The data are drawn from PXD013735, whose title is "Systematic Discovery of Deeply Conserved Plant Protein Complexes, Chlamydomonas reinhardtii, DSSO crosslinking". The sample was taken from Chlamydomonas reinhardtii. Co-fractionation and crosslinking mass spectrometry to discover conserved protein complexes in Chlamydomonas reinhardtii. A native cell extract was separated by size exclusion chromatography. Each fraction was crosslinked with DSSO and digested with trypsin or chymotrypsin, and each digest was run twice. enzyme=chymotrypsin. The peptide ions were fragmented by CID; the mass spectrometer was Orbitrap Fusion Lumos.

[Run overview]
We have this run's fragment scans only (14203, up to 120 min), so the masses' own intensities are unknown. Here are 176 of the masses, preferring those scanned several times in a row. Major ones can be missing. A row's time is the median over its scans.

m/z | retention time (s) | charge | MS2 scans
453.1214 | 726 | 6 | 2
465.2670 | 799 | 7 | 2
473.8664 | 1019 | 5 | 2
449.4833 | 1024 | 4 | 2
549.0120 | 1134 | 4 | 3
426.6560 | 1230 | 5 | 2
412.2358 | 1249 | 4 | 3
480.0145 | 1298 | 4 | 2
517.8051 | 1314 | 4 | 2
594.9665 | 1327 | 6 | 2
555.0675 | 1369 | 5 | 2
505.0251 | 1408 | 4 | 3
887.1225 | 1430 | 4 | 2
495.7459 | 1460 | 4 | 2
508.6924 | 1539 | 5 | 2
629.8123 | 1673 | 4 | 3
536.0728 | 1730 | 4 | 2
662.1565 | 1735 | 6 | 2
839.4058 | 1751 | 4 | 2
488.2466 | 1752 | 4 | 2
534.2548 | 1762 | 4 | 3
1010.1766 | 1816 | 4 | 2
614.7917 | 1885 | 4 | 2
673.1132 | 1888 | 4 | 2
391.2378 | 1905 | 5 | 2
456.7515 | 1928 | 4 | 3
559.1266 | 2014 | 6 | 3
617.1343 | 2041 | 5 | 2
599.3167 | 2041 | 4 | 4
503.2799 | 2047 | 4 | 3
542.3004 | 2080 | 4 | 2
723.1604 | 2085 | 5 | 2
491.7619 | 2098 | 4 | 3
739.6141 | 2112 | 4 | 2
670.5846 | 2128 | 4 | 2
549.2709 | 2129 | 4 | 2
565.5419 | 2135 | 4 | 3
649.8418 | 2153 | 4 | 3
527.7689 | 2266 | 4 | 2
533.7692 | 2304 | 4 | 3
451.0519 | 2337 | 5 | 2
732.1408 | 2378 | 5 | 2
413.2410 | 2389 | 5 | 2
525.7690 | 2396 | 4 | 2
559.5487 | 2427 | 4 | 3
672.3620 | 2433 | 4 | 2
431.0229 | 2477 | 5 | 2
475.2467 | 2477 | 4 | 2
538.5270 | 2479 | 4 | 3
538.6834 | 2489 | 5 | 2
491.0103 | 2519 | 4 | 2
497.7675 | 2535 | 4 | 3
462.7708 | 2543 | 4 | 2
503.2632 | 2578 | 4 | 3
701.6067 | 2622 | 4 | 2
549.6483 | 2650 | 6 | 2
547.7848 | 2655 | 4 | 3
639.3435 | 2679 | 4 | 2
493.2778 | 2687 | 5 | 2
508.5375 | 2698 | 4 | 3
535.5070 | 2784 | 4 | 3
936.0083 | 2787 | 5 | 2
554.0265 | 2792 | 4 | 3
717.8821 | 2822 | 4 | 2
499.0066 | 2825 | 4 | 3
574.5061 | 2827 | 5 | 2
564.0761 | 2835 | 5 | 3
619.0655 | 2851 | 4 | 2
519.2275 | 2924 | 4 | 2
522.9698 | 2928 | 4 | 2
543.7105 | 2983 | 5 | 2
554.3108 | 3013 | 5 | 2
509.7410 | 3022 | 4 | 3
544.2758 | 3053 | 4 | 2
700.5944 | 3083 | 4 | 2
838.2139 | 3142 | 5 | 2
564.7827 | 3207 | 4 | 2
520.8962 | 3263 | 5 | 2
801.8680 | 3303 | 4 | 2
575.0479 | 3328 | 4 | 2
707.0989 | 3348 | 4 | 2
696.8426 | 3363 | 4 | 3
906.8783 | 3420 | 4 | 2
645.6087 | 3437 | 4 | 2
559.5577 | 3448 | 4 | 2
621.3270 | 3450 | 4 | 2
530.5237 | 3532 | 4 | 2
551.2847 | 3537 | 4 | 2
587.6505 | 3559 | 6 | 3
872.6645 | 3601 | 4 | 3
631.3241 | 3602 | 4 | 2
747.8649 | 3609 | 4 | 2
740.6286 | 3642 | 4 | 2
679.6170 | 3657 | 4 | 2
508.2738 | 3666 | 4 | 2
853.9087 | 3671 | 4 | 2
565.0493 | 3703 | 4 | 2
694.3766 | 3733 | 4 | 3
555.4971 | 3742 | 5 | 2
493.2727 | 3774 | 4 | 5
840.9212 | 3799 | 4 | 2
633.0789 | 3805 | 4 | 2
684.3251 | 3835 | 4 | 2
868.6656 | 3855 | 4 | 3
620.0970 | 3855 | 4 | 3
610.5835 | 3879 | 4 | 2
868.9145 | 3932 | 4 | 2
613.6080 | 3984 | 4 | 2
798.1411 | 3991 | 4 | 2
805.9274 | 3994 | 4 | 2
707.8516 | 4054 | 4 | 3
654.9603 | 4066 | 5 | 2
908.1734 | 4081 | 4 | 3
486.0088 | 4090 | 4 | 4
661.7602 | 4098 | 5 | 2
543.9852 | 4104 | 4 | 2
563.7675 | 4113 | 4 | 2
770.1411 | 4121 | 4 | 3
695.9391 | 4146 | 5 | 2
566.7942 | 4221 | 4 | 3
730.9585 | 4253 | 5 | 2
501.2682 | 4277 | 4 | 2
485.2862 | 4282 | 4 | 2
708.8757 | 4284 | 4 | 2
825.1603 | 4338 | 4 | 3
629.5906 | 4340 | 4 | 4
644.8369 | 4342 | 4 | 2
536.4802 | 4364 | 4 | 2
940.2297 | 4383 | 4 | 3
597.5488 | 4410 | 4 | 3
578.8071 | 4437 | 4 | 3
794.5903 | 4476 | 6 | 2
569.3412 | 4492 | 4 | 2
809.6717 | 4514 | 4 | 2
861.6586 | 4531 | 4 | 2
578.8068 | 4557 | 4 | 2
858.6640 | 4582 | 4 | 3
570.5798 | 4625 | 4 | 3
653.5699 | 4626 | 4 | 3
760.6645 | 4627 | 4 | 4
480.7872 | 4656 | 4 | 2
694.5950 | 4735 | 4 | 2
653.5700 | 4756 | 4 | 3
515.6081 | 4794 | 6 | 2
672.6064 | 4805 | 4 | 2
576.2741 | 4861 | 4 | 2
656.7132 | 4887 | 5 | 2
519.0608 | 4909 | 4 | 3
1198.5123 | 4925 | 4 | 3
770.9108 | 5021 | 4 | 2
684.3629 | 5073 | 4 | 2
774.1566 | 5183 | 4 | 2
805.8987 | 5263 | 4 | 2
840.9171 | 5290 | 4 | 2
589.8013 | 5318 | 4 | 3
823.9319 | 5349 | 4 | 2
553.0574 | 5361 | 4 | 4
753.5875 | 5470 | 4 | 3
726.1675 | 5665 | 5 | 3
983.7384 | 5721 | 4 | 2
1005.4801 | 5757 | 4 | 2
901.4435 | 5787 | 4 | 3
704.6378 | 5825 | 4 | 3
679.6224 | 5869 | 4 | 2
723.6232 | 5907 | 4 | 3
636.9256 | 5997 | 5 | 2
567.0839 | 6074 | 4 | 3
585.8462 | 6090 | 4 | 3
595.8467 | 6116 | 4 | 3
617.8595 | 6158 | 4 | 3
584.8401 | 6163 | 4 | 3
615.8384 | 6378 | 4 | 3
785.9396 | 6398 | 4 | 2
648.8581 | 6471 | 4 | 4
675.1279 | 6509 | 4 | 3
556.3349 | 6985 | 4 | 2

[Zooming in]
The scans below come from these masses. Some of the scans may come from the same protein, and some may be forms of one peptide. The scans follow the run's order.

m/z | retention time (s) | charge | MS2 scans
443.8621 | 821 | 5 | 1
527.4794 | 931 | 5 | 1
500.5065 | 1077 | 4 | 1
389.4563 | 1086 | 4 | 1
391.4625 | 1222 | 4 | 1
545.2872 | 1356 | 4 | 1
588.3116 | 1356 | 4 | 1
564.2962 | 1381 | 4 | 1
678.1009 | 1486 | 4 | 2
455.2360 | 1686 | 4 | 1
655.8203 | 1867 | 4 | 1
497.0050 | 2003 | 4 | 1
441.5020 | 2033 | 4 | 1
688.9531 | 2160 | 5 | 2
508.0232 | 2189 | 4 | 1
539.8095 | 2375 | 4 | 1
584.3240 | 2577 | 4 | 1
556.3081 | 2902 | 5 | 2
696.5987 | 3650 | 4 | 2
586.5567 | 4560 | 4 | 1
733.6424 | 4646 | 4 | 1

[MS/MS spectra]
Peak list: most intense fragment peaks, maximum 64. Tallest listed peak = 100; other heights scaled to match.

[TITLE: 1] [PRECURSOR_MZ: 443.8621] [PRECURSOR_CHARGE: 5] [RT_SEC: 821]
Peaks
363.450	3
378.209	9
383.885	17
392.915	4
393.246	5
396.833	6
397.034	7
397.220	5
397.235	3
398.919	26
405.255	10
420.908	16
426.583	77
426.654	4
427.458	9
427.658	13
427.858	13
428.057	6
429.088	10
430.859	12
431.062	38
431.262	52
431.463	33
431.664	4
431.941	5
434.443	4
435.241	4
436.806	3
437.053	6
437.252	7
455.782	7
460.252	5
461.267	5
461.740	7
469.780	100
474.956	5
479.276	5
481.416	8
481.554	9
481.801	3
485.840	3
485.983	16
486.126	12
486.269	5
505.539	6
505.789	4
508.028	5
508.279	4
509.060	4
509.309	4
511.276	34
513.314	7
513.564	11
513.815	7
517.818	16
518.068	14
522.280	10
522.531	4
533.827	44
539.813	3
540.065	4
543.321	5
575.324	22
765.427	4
Call: RLVRNGLEKKVEKSRKQM[Oxidation]
Chance of being right: 0.90
Protein: 40S ribosomal protein S24 (CHLRE_10g456200v5, A8I0I1)
Fragment annotation: y9+++ at 383.885, y6++ at 397.220, b10+++ at 398.919, b7++ at 405.255, y10+++ at 426.583, precursor-CH4SO^5 at 431.062, precursor-CH4SO^5 M+1 at 431.262, precursor-CH4SO^5 M+2 at 431.463, precursor-CH4SO^5 M+3 at 431.664, b11+++ at 431.941, b8-NH3++ at 461.267, y7++ at 461.740, b8++ at 469.780, b12+++ at 474.956, y8-CH4SO++ at 479.276, y8++ at 511.276, b9++ at 533.827, y9-CH4SO++ at 543.321, y9++ at 575.324

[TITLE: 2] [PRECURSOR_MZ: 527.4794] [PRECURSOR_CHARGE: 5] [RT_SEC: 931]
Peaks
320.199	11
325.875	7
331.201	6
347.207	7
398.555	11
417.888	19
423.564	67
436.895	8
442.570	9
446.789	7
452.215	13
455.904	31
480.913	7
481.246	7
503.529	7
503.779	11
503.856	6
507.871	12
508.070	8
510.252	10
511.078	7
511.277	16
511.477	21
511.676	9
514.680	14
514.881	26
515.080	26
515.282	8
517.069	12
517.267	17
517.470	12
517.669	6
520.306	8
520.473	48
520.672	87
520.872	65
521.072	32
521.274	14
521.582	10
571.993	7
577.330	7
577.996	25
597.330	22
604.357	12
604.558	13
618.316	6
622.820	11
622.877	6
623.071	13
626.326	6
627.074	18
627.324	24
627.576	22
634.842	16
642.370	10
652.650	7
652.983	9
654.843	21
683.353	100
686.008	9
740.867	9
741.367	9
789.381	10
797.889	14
Call: KKGHKVTIM[Oxidation]NDGDSDKLTKKNPY
Chance of being right: 0.90
Protein: NAD-dependent epimerase/dehydratase domain-containing protein (CHLRE_10g440050v5, A8IIK4)
Fragment annotation: y8+++ at 331.201, b9+++ at 347.207, y10+++ at 398.555, b11+++ at 423.564, y11+++ at 436.895, b12+++ at 442.570, b8++ at 446.789, y12+++ at 455.904, b13+++ at 480.913, b13+++ M+1 at 481.246, precursor-CH4SO^5 at 514.680, precursor-CH4SO^5 M+1 at 514.881, precursor-CH4SO^5 M+2 at 515.080, precursor-CH4SO^5 M+3 at 515.282, b9++ at 520.306, y4 at 521.274, b10++ at 577.330, y10++ at 597.330, b11-NH3++ at 626.326, b11++ at 634.842, y17+++ at 652.650, y17+++ M+1 at 652.983, y11++ at 654.843, y12++ at 683.353, y13++ at 740.867, y13++ M+1 at 741.367, y14-NH3++ at 789.381, y14++ at 797.889

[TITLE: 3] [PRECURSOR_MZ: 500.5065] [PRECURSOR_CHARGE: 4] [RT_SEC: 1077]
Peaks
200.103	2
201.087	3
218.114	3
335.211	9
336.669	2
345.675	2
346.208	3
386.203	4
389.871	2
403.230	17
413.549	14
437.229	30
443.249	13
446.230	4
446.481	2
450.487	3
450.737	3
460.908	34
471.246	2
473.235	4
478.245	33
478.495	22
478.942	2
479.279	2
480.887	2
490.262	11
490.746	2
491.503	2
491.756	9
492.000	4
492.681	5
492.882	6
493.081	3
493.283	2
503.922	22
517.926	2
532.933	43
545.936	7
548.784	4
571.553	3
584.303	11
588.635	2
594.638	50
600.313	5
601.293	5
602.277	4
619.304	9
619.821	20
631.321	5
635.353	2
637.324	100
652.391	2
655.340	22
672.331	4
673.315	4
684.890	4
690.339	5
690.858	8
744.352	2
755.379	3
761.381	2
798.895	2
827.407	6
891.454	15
Call: RQRQDAAAAGAAAAAESGKQA
Chance of being right: 0.99
Protein: tRNA (guanine-N(7)-)-methyltransferase non-catalytic subunit (CHLRE_08g374800v5, A0A2K3DHL4)
Fragment annotation: y2-H2O at 200.103, y2-NH3 at 201.087, y2 at 218.114, y7-H2O++ at 336.669, y7++ at 345.675, y3 at 346.208, y4-NH3 at 386.203, b12+++ at 389.871, y4 at 403.230, b13+++ at 413.549, b14+++ at 437.229, b15+++ at 460.908, y5-NH3 at 473.235, y5 at 490.262, b16+++ at 503.922, b17+++ at 532.933, b11++ at 548.784, b12++ at 584.303, b19+++ at 594.638, y6-H2O at 601.293, y6-NH3 at 602.277, y6 at 619.304, b13++ at 619.821, b20+++ at 637.324, b14++ at 655.340, y7-H2O at 672.331, y7-NH3 at 673.315, y7 at 690.339, b15++ at 690.858, y8-NH3 at 744.352, y8 at 761.381, b17++ at 798.895, b18++ at 827.407, b19++ at 891.454

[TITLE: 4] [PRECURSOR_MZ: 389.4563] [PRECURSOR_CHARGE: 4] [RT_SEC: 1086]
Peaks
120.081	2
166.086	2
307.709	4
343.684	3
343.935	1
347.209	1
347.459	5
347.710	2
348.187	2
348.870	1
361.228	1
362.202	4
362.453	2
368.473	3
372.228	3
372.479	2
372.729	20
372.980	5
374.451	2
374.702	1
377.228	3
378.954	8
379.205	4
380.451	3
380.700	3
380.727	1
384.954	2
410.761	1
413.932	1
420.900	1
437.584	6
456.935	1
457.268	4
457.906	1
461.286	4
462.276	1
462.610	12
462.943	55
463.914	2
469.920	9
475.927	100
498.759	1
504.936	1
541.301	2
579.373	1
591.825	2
Call: [Acetyl]-SDKTC[Carbamidomethyl]TIRTRKF
Chance of being right: 0.98
Protein: 40S ribosomal protein S24 (CHLRE_10g456200v5, A8I0I1)
Fragment annotation: imm(F) at 120.081, y1 at 166.086, precursor-H2O++++ at 384.954, y6++ at 410.761, y10+++ at 437.584, y7++ at 461.286, b11+++ at 463.914, y11+++ at 475.927, y8++ at 541.301, y9++ at 591.825

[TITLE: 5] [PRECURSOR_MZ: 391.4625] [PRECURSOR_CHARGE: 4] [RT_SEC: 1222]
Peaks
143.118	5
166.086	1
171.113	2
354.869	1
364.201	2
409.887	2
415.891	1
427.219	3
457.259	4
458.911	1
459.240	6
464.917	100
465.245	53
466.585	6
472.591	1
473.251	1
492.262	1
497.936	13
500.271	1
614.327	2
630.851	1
Call: AVIDRQRNHGIHF
Chance of being right: 0.99
Protein: Ribulose bisphosphate carboxylase large chain (rbcL, P00877)
Fragment annotation: a2 at 143.118, y1 at 166.086, b2 at 171.113, b9+++ at 364.201, y10+++ at 427.219, y11+++ at 464.917, b12+++ at 466.585, y4 at 473.251, y12+++ at 497.936, b11++ at 630.851

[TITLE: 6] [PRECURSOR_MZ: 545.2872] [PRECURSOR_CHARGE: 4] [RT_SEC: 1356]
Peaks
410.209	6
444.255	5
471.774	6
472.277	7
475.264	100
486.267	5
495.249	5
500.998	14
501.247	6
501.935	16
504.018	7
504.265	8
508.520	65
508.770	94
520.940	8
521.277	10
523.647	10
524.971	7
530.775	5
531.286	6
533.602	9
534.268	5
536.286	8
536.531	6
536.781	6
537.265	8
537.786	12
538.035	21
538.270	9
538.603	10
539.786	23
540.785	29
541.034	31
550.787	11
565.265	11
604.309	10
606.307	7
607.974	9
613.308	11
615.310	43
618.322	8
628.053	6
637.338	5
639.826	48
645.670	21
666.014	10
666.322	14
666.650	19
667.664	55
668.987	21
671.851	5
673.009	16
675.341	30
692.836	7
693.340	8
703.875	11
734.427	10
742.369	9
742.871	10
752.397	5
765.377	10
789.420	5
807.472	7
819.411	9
Call: SRLSSSGPKAEELPRSRSSF
Chance of being right: 0.99
Protein: NAD-dependent epimerase/dehydratase domain-containing protein (CHLRE_10g440050v5, A8IIK4)
Fragment annotation: y7-NH3++ at 410.209, b4 at 444.255, y8++ at 475.264, b10++ at 486.267, y13+++ at 501.935, y14+++ at 520.940, y14+++ M+1 at 521.277, y9-H2O++ at 530.775, b5 at 531.286, y9++ at 539.786, precursor-H2O++++ at 540.785, precursor-NH3++++ at 541.034, b11++ at 550.787, y10++ at 604.309, b12-H2O++ at 606.307, y17+++ at 607.974, b12++ at 615.310, b6 at 618.322, y11++ at 639.826, y18+++ at 645.670, b13++ at 671.851, b7 at 675.341, y12++ at 703.875, y13++ at 752.397, b15-H2O++ at 789.420, y7-NH3 at 819.411

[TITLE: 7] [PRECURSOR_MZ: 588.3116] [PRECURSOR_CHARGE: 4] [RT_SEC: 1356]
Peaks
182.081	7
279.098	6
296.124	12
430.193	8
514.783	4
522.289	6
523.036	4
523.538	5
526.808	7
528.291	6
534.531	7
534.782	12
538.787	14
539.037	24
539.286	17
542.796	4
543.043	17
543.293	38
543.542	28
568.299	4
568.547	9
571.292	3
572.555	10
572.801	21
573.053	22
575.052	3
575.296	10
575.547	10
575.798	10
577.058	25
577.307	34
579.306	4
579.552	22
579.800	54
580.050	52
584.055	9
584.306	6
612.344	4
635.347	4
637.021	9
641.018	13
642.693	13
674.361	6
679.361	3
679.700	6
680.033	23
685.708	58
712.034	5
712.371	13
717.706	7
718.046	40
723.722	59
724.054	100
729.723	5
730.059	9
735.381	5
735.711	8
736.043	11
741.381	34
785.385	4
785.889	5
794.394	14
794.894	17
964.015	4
Call: KADDEQLKKKVEAKNSLENY
Chance of being right: 0.90
Protein: a variant or close relative of Heat shock 70 kDa protein (HSP70, P25840)
Fragment annotation: y1 at 182.081, y2-NH3 at 279.098, y2 at 296.124, b4 at 430.193, precursor-NH3++++ at 584.055, precursor-NH3++++ M+1 at 584.306, y16+++ at 641.018, b17+++ at 642.693, y17+++ at 679.361, y17+++ M+1 at 679.700, b18+++ at 685.708, y18+++ at 717.706, b19+++ at 723.722, b19+++ M+1 at 724.054, y19+++ at 741.381

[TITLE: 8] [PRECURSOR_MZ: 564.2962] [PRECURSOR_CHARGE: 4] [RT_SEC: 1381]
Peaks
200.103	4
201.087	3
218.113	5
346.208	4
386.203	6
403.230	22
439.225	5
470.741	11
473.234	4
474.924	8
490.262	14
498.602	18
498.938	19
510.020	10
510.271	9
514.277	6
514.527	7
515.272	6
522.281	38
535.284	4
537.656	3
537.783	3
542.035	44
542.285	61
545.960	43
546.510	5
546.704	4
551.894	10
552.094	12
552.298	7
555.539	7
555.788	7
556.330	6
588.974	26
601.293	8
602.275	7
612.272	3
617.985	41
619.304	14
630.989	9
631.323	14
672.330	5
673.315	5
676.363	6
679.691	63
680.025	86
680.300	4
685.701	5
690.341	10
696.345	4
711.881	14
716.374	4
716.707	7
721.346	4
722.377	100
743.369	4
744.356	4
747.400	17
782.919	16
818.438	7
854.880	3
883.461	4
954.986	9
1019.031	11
Compared with scan 3, the neutral mass is about 255.16 Da heavier. Recurring here: that scan's y2, y3, y4, y5, y6 and y7. Shifted by that mass, divided by the ion's charge: that scan's b11++ to 676.363 (b14++ here), b12++ to 711.881 (b15++ here), b12+++ to 474.924 (b15+++ here), b13++ to 747.400 (b16++ here), b13+++ to 498.602 (b16+++ here).
Call: AALRQRQDAAAAGAAAAAESGKQA
Chance of being right: 0.90
Protein: tRNA (guanine-N(7)-)-methyltransferase non-catalytic subunit (CHLRE_08g374800v5, A0A2K3DHL4)
Fragment annotation: y2-H2O at 200.103, y2-NH3 at 201.087, y2 at 218.113, y3 at 346.208, y4-NH3 at 386.203, y4 at 403.230, y5-NH3 at 473.234, b15+++ at 474.924, y5 at 490.262, b16+++ at 498.602, b16+++ M+1 at 498.938, b17+++ at 522.281, b18+++ at 545.960, b19+++ at 588.974, y6-H2O at 601.293, y6-NH3 at 602.275, b20+++ at 617.985, y6 at 619.304, y7-H2O at 672.330, y7-NH3 at 673.315, b14++ at 676.363, b22+++ at 679.691, b22+++ M+1 at 680.025, y7 at 690.341, b15++ at 711.881, b23+++ at 722.377, y8-H2O at 743.369, y8-NH3 at 744.356, b16++ at 747.400, b17++ at 782.919, b18++ at 818.438, b21++ at 954.986, b22++ at 1019.031

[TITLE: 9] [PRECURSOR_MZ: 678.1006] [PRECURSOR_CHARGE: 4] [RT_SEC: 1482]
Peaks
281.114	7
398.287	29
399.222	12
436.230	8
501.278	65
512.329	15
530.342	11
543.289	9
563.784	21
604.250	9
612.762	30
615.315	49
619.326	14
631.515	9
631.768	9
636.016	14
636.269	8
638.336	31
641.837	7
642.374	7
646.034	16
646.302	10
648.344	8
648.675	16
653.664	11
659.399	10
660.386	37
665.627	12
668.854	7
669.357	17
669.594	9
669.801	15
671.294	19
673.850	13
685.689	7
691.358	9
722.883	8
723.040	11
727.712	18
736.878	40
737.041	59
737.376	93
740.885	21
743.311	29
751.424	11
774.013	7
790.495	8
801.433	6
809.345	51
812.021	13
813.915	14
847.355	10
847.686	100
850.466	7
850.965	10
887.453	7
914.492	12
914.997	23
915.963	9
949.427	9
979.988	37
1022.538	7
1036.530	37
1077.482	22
Call: SAVREERKASDGSVPGFGQLHPRTQ
Chance of being right: 0.90
Protein: Protoporphyrinogen oxidase (Ppx1, Q9T0P9)
Fragment annotation: int. GQLH at 436.230, y4 at 501.278, b5 at 543.289, b11++ at 615.315, y11++ at 619.326, y5 at 638.336, b19+++ at 653.664, y12++ at 668.854, precursor-NH3++++ at 673.850, b20+++ at 691.358, y20+++ at 723.040, b14++ at 736.878, b21+++ at 737.041, b21+++ M+1 at 737.376, y14++ at 740.885, y6 at 751.424, b16++ at 813.915, b17++ at 887.453, b18++ at 915.963, b19++ at 979.988, b20++ at 1036.530

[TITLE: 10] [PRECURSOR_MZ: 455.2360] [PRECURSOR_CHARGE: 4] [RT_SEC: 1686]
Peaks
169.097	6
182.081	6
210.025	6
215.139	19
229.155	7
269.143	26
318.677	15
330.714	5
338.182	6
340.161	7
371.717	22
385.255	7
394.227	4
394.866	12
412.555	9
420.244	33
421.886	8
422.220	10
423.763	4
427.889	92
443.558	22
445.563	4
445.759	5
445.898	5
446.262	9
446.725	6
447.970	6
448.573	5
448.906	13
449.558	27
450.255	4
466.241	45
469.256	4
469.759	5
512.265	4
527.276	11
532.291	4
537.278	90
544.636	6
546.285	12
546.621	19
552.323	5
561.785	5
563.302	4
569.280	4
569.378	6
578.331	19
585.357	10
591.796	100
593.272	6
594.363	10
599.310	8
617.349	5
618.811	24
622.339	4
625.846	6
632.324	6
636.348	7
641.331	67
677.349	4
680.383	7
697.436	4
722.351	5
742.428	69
Call: RGPREALSADEVAQRY
Chance of being right: 0.90
Protein: RNA-editing substrate-binding complex 6 protein domain-containing protein (CHLRE_09g386200v5, A0A2K3DCD9)
Fragment annotation: y1 at 182.081, y4++ at 269.143, y5++ at 318.677, y2 at 338.182, b11+++ at 394.866, b12+++ at 427.889, b4-NH3 at 450.255, y3 at 466.241, b9++ at 469.759, b10++ at 527.276, y4 at 537.278, b15+++ at 546.285, b15+++ M+1 at 546.621, b11++ at 591.796, b12-H2O++ at 632.324, y5 at 636.348, b12++ at 641.331

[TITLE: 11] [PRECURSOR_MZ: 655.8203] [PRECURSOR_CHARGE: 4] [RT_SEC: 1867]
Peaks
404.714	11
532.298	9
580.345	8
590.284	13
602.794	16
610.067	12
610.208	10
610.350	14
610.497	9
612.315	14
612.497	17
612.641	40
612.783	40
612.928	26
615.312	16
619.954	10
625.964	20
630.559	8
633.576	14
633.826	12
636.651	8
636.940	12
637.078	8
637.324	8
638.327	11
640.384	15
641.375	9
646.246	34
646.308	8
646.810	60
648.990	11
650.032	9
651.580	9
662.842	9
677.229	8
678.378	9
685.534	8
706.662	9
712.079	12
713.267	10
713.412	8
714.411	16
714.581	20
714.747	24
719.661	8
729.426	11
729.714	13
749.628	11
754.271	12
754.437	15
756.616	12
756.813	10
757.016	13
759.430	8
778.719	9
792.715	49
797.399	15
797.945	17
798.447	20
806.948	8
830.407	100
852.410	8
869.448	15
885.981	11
Call: no peptide assigned

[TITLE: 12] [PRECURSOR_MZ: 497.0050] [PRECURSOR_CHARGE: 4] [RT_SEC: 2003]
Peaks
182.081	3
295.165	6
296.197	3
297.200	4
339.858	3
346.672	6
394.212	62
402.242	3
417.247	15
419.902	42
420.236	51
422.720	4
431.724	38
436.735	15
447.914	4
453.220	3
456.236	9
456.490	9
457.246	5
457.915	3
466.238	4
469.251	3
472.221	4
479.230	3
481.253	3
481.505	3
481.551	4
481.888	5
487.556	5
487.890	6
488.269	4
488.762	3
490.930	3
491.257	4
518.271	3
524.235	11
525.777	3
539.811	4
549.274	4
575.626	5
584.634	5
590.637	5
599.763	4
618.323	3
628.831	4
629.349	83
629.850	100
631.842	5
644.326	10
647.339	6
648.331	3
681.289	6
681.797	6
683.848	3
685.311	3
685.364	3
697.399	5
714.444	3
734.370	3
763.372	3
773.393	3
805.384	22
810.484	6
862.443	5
Call: RDFVTADGRFKPEAGRY
Chance of being right: 0.90
Protein: Uncharacterized protein (CHLRE_03g154950v5, A8J7L6)
Fragment annotation: y1 at 182.081, y6++ at 346.672, y10+++ at 394.212, y12+++ at 456.236, y4 at 466.238, b4 at 518.271, b11++ at 647.339, y11++ at 648.331, y12++ at 683.848, y13++ at 734.370, b7 at 805.384

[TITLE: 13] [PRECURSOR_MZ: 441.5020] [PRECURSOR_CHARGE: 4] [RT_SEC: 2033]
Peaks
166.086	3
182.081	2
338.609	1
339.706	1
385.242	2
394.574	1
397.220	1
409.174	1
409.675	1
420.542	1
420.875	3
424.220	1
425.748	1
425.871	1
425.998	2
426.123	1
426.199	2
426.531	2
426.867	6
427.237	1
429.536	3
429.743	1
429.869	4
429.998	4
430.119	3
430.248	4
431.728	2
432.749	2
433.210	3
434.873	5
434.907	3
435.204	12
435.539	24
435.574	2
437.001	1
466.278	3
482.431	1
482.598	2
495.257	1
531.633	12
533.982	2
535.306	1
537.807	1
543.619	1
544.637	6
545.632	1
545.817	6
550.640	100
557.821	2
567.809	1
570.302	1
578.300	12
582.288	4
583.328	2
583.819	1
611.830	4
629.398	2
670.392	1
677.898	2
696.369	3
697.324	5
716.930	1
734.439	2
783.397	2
Call: LGC[Carbamidomethyl]TIKPKLGLSAKNY
Chance of being right: 0.99
Protein: Ribulose bisphosphate carboxylase large chain (rbcL, P00877)
Fragment annotation: y1 at 182.081, b11+++ at 394.574, y3 at 424.220, precursor-H2O++++ at 437.001, y4 at 495.257, y14+++ at 531.633, y10++ at 545.817, y15+++ at 550.640, y5 at 582.288, b13++ at 670.392, y13++ at 716.930, b14++ at 734.439

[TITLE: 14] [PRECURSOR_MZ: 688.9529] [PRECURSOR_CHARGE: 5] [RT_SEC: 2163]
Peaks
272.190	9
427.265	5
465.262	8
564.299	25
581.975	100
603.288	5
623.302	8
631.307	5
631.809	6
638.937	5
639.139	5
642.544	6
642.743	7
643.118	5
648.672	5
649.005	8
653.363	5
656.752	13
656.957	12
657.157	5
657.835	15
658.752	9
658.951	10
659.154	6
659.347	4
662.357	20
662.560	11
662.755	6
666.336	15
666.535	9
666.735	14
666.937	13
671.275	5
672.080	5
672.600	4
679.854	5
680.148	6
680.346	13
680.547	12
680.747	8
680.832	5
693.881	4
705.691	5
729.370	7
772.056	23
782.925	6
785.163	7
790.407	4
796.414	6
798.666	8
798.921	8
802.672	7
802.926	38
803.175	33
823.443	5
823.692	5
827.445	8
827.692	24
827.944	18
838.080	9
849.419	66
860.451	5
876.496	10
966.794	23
Call: TVRRAAATNADGAAGAGADGRSGVSAAEAEADRRVL
Chance of being right: 0.60
Other candidates: something unlisted 0.40
Protein: glutathione gamma-glutamylcysteinyltransferase (CHLRE_07g319500v5, A0A2K3DIY5), if the peptide is right
Fragment annotation: y4++ at 272.190, y8++ at 465.262, b11++ at 564.299, y17+++ at 581.975, y22+++ at 705.691, y23+++ at 729.370, y25+++ at 772.056, b28+++ at 838.080, b19++ at 849.419, b32+++ at 966.794

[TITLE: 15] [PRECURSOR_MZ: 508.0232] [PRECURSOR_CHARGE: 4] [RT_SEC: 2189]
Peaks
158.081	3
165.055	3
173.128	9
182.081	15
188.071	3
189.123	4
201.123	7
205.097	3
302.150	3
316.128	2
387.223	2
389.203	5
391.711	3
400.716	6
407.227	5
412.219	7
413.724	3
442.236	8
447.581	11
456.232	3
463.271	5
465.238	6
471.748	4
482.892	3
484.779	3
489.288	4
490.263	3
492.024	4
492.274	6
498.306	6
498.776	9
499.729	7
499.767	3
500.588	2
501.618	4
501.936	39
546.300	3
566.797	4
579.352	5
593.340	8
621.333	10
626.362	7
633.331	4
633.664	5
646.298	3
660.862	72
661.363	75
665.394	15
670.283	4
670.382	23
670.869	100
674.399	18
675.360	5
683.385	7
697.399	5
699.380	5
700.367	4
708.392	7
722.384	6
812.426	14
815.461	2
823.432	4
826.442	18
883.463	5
Call: M[Oxidation]KKC[Carbamidomethyl]IDNLLPKNKQPW
Chance of being right: 0.90
Protein: FAS1 domain-containing protein (CHLRE_09g394200v5, A0A2K3DDA0)
Fragment annotation: y1 at 205.097, y2 at 302.150, y6++ at 400.716, precursor-CH4SO++++ at 492.024, precursor-CH4SO++++ M+1 at 492.274, b9++ at 566.797, b11-NH3++ at 670.869

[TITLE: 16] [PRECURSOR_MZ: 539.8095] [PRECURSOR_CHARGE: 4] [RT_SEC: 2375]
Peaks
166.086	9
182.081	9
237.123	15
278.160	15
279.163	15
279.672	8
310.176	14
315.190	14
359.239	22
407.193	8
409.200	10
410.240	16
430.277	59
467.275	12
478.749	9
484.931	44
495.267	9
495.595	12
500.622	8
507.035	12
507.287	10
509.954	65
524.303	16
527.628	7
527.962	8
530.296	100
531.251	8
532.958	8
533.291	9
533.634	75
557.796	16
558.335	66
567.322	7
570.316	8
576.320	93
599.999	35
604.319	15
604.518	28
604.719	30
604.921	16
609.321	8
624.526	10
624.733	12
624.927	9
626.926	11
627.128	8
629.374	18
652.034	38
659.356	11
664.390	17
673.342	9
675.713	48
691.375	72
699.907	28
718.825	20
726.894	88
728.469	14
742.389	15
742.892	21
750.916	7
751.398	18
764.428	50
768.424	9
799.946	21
Call: KTSLSKEVRGAAVAEAQARAL
Chance of being right: 0.90
Protein: polyribonucleotide nucleotidyltransferase (PNP, Q1G2Y1)
Fragment annotation: y5++ at 279.672, y6++ at 315.190, y3 at 359.239, b12+++ at 410.240, y4 at 430.277, b15+++ at 509.954, b16+++ at 533.634, y5 at 558.335, b17+++ at 576.320, b18+++ at 599.999, y6 at 629.374, b19+++ at 652.034, b13++ at 664.390, b20+++ at 675.713, b14++ at 699.907, b15++ at 764.428, b16++ at 799.946

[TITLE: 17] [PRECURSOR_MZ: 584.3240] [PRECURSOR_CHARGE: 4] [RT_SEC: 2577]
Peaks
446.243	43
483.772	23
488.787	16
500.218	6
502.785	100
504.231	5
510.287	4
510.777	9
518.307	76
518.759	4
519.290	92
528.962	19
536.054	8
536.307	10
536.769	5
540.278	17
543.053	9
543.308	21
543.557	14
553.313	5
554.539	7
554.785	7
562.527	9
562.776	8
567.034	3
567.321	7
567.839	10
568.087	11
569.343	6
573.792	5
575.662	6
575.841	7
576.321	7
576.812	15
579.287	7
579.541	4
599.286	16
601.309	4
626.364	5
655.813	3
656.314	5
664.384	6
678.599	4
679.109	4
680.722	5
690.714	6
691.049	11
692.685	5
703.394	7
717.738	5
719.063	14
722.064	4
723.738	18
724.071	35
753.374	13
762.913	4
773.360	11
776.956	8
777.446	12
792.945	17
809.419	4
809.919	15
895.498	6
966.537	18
Call: none found

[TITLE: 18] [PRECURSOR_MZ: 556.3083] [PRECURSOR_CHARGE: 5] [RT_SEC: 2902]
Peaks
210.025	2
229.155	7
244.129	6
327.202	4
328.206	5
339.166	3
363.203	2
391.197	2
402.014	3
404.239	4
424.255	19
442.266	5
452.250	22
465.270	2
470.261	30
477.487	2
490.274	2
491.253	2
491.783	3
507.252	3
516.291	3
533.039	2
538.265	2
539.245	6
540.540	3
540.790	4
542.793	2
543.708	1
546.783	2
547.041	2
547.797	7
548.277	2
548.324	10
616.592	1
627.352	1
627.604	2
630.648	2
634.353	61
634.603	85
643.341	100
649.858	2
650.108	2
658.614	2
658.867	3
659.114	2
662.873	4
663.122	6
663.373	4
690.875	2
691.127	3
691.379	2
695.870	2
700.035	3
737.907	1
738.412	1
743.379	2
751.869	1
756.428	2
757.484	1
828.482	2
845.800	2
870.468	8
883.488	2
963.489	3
Call: QLDKAAVTRAQELIKAGVARFPGSSY with an M+1 precursor
Chance of being right: 0.55
Other candidates: something unlisted 0.45
Protein: PAS domain-containing protein (CHLRE_08g362100v5, A0A2K3DGM5), if the peptide is right
Fragment annotation: b3-H2O at 339.166, b6 at 627.352, b21+++ at 756.428, y24+++ at 845.800, y25+++ at 883.488

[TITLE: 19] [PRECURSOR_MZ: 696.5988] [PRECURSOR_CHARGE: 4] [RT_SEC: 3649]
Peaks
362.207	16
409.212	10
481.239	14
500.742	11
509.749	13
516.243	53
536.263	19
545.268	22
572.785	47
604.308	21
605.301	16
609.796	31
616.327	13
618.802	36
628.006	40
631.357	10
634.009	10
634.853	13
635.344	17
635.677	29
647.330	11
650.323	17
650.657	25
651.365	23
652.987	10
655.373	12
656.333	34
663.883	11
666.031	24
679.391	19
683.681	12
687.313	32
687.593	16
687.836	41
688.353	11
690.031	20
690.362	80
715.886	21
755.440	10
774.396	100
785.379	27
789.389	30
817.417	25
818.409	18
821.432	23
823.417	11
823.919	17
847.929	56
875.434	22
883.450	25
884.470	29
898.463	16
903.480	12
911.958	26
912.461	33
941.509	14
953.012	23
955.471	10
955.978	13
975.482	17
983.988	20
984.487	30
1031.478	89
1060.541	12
Call: AASSRSSAVGSGAFPTPELVEVHHAGVY
Chance of being right: 0.90
Protein: MPN domain-containing protein (CHLRE_11g475400v5, A0A2K3D8A8)
Fragment annotation: y4 at 409.212, b11++ at 481.239, b12-H2O++ at 500.742, b12++ at 509.749, b13-H2O++ at 536.263, b13++ at 545.268, b14-H2O++ at 609.796, b14++ at 618.802, y19+++ at 656.333, y14++ at 774.396, b9 at 817.417, y15++ at 847.929, y16++ at 883.450, y17++ at 911.958, y17++ M+1 at 912.461, y18++ at 955.471, y18++ M+1 at 955.978, y19++ at 983.988, y19++ M+1 at 984.487

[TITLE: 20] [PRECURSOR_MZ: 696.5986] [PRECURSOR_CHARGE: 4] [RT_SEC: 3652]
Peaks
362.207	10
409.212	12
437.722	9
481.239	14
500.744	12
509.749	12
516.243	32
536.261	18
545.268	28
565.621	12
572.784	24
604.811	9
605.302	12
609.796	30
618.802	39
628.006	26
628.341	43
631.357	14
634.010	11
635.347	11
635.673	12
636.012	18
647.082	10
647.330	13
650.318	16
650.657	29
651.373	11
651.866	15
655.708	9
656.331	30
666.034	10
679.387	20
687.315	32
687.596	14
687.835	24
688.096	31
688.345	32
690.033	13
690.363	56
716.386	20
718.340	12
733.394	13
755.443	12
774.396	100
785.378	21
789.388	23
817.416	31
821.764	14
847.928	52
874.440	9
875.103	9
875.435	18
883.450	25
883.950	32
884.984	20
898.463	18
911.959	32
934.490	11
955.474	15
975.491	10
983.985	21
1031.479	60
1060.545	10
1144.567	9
Same precursor as scan 19 and at about the same time. Shared peaks include scan 19's y4, y14++, y15++, y16++, y17++, y18++, y19++ and y19+++.
Call: AASSRSSAVGSGAFPTPELVEVHHAGVY
Chance of being right: 0.90
Protein: MPN domain-containing protein (CHLRE_11g475400v5, A0A2K3D8A8)
Fragment annotation: y4 at 409.212, b10++ at 437.722, b11++ at 481.239, b12-H2O++ at 500.744, b12++ at 509.749, b13-H2O++ at 536.261, b13++ at 545.268, y15+++ at 565.621, b14-H2O++ at 609.796, b14++ at 618.802, y19+++ at 656.331, y14++ at 774.396, b9 at 817.416, y15++ at 847.928, b10 at 874.440, y16++ at 883.450, y16++ M+1 at 883.950, y17++ at 911.959, y18++ at 955.474, y19++ at 983.985

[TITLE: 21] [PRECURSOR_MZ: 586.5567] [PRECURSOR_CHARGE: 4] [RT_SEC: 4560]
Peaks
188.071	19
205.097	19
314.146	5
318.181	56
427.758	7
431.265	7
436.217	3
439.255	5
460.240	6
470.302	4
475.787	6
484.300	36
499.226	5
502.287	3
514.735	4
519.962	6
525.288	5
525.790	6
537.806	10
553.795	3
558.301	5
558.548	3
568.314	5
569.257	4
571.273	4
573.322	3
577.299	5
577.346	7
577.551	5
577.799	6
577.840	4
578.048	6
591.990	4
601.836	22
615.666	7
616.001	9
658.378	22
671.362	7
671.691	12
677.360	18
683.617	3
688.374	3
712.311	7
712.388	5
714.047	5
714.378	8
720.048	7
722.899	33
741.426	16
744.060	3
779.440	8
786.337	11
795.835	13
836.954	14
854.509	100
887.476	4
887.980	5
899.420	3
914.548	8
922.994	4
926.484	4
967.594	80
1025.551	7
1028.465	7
Call: GGAQGQATDIEIQANEILHHKL
Chance of being right: 0.99
Protein: ATP-dependent Clp protease proteolytic subunit (CHLRE_12g486100v5, A8IL21)
Fragment annotation: b4 at 314.146, y11+++ at 439.255, b6 at 499.226, y8++ at 502.287, y13+++ at 519.962, y9++ at 537.806, y14+++ at 558.301, y15+++ at 591.990, y10++ at 601.836, y16+++ at 615.666, y16+++ M+1 at 616.001, y11++ at 658.378, y18+++ at 677.360, y12-NH3++ at 714.378, y19+++ at 720.048, y12++ at 722.899, y13++ at 779.440, b9 at 786.337, y14++ at 836.954, y15++ at 887.476, y15++ M+1 at 887.980, b10 at 899.420, y16++ at 922.994, b11 at 1028.465

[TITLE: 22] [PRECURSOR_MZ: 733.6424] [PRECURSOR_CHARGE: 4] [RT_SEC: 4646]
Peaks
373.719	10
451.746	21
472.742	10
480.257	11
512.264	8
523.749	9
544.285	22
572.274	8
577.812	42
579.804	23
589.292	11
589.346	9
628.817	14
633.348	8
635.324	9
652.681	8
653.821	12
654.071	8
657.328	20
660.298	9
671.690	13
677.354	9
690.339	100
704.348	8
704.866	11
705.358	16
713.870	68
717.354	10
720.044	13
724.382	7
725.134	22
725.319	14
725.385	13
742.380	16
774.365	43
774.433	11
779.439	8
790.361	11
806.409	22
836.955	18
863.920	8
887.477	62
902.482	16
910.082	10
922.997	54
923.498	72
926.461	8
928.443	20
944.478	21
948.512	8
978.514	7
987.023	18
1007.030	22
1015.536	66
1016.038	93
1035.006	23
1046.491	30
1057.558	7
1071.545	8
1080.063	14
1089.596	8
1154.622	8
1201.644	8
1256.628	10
Relative to scan 21, the neutral mass is about 588.34 Da heavier. Shared peaks include that scan's y13++, y14++, y15++, y16++, y18+++ and y19+++. Moved by the same mass: scan 21's b4 to 902.482 (b9 here).
Call: IHQPLGGAQGQATDIEIQANEILHHKL
Chance of being right: 0.90
Protein: ATP-dependent Clp protease proteolytic subunit (CHLRE_12g486100v5, A8IL21)
Fragment annotation: b9++ at 451.746, b10++ at 480.257, b11++ at 544.285, b12++ at 579.804, b5 at 589.346, y18+++ at 677.354, y19+++ at 720.044, b8 at 774.433, y13++ at 779.439, y14++ at 836.955, y15++ at 887.477, b9 at 902.482, y16++ at 922.997, y16++ M+1 at 923.498, y17-NH3++ at 978.514, y17++ at 987.023, y18-NH3++ at 1007.030, y18++ at 1015.536, y18++ M+1 at 1016.038

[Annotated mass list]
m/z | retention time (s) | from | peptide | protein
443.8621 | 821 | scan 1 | RLVRNGLEKKVEKSRKQM[Oxidation] | 40S ribosomal protein S24 (A8I0I1)
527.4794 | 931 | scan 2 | KKGHKVTIM[Oxidation]NDGDSDKLTKKNPY | NAD-dependent epimerase/dehydratase domain-containing protein (A8IIK4)
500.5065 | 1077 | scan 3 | RQRQDAAAAGAAAAAESGKQA | tRNA (guanine-N(7)-)-methyltransferase non-catalytic subunit (A0A2K3DHL4)
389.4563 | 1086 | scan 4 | [Acetyl]-SDKTC[Carbamidomethyl]TIRTRKF | 40S ribosomal protein S24 (A8I0I1)
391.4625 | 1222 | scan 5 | AVIDRQRNHGIHF | rbcL
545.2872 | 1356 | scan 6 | SRLSSSGPKAEELPRSRSSF | NAD-dependent epimerase/dehydratase domain-containing protein (A8IIK4)
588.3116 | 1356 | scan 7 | KADDEQLKKKVEAKNSLENY | a variant or close relative of HSP70
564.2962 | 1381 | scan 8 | AALRQRQDAAAAGAAAAAESGKQA | tRNA (guanine-N(7)-)-methyltransferase non-catalytic subunit (A0A2K3DHL4)
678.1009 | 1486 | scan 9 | SAVREERKASDGSVPGFGQLHPRTQ | Ppx1
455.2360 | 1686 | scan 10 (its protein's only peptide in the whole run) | RGPREALSADEVAQRY | RNA-editing substrate-binding complex 6 protein domain-containing protein (A0A2K3DCD9) (rests on one peptide)
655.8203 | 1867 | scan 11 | unknown | -
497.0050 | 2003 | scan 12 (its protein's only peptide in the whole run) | RDFVTADGRFKPEAGRY | Uncharacterized protein (A8J7L6) (rests on one peptide)
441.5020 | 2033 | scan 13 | LGC[Carbamidomethyl]TIKPKLGLSAKNY | rbcL
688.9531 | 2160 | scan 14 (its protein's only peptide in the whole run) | TVRRAAATNADGAAGAGADGRSGVSAAEAEADRRVL (uncertain) | glutathione gamma-glutamylcysteinyltransferase (A0A2K3DIY5), if the peptide is right (rests on one peptide)
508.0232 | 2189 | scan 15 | M[Oxidation]KKC[Carbamidomethyl]IDNLLPKNKQPW | FAS1 domain-containing protein (A0A2K3DDA0)
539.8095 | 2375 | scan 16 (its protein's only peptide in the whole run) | KTSLSKEVRGAAVAEAQARAL | PNP (rests on one peptide)
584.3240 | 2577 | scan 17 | unknown | -
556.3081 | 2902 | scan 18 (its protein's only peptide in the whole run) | QLDKAAVTRAQELIKAGVARFPGSSY with an M+1 precursor (uncertain) | PAS domain-containing protein (A0A2K3DGM5), if the peptide is right (rests on one peptide)
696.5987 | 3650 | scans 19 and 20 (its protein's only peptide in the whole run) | AASSRSSAVGSGAFPTPELVEVHHAGVY | MPN domain-containing protein (A0A2K3D8A8) (rests on one peptide)
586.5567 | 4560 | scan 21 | GGAQGQATDIEIQANEILHHKL | ATP-dependent Clp protease proteolytic subunit (A8IL21)
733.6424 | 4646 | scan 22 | IHQPLGGAQGQATDIEIQANEILHHKL | ATP-dependent Clp protease proteolytic subunit (A8IL21)

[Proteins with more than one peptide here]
- Scans 1 and 4: 2 peptides of 40S ribosomal protein S24 (CHLRE_10g456200v5, A8I0I1). These scans cover residues 2-13 and 92-109 of its 131 residues.
- Scans 2 and 6: 2 peptides of NAD-dependent epimerase/dehydratase domain-containing protein (CHLRE_10g440050v5, A8IIK4). These scans cover residues 56-78 and 369-388 of its 439 residues.
- Scans 3 and 8: 2 peptides of tRNA (guanine-N(7)-)-methyltransferase non-catalytic subunit (CHLRE_08g374800v5, A0A2K3DHL4). These scans cover residues 599-622 of its 622 residues.
- Scans 5 and 13: 2 peptides of Ribulose bisphosphate carboxylase large chain (rbcL, P00877). These scans cover residues 170-185 and 299-311 of its 475 residues.
- Scans 21 and 22: 2 peptides of ATP-dependent Clp protease proteolytic subunit (CHLRE_12g486100v5, A8IL21). These scans cover residues 173-199 of its 256 residues.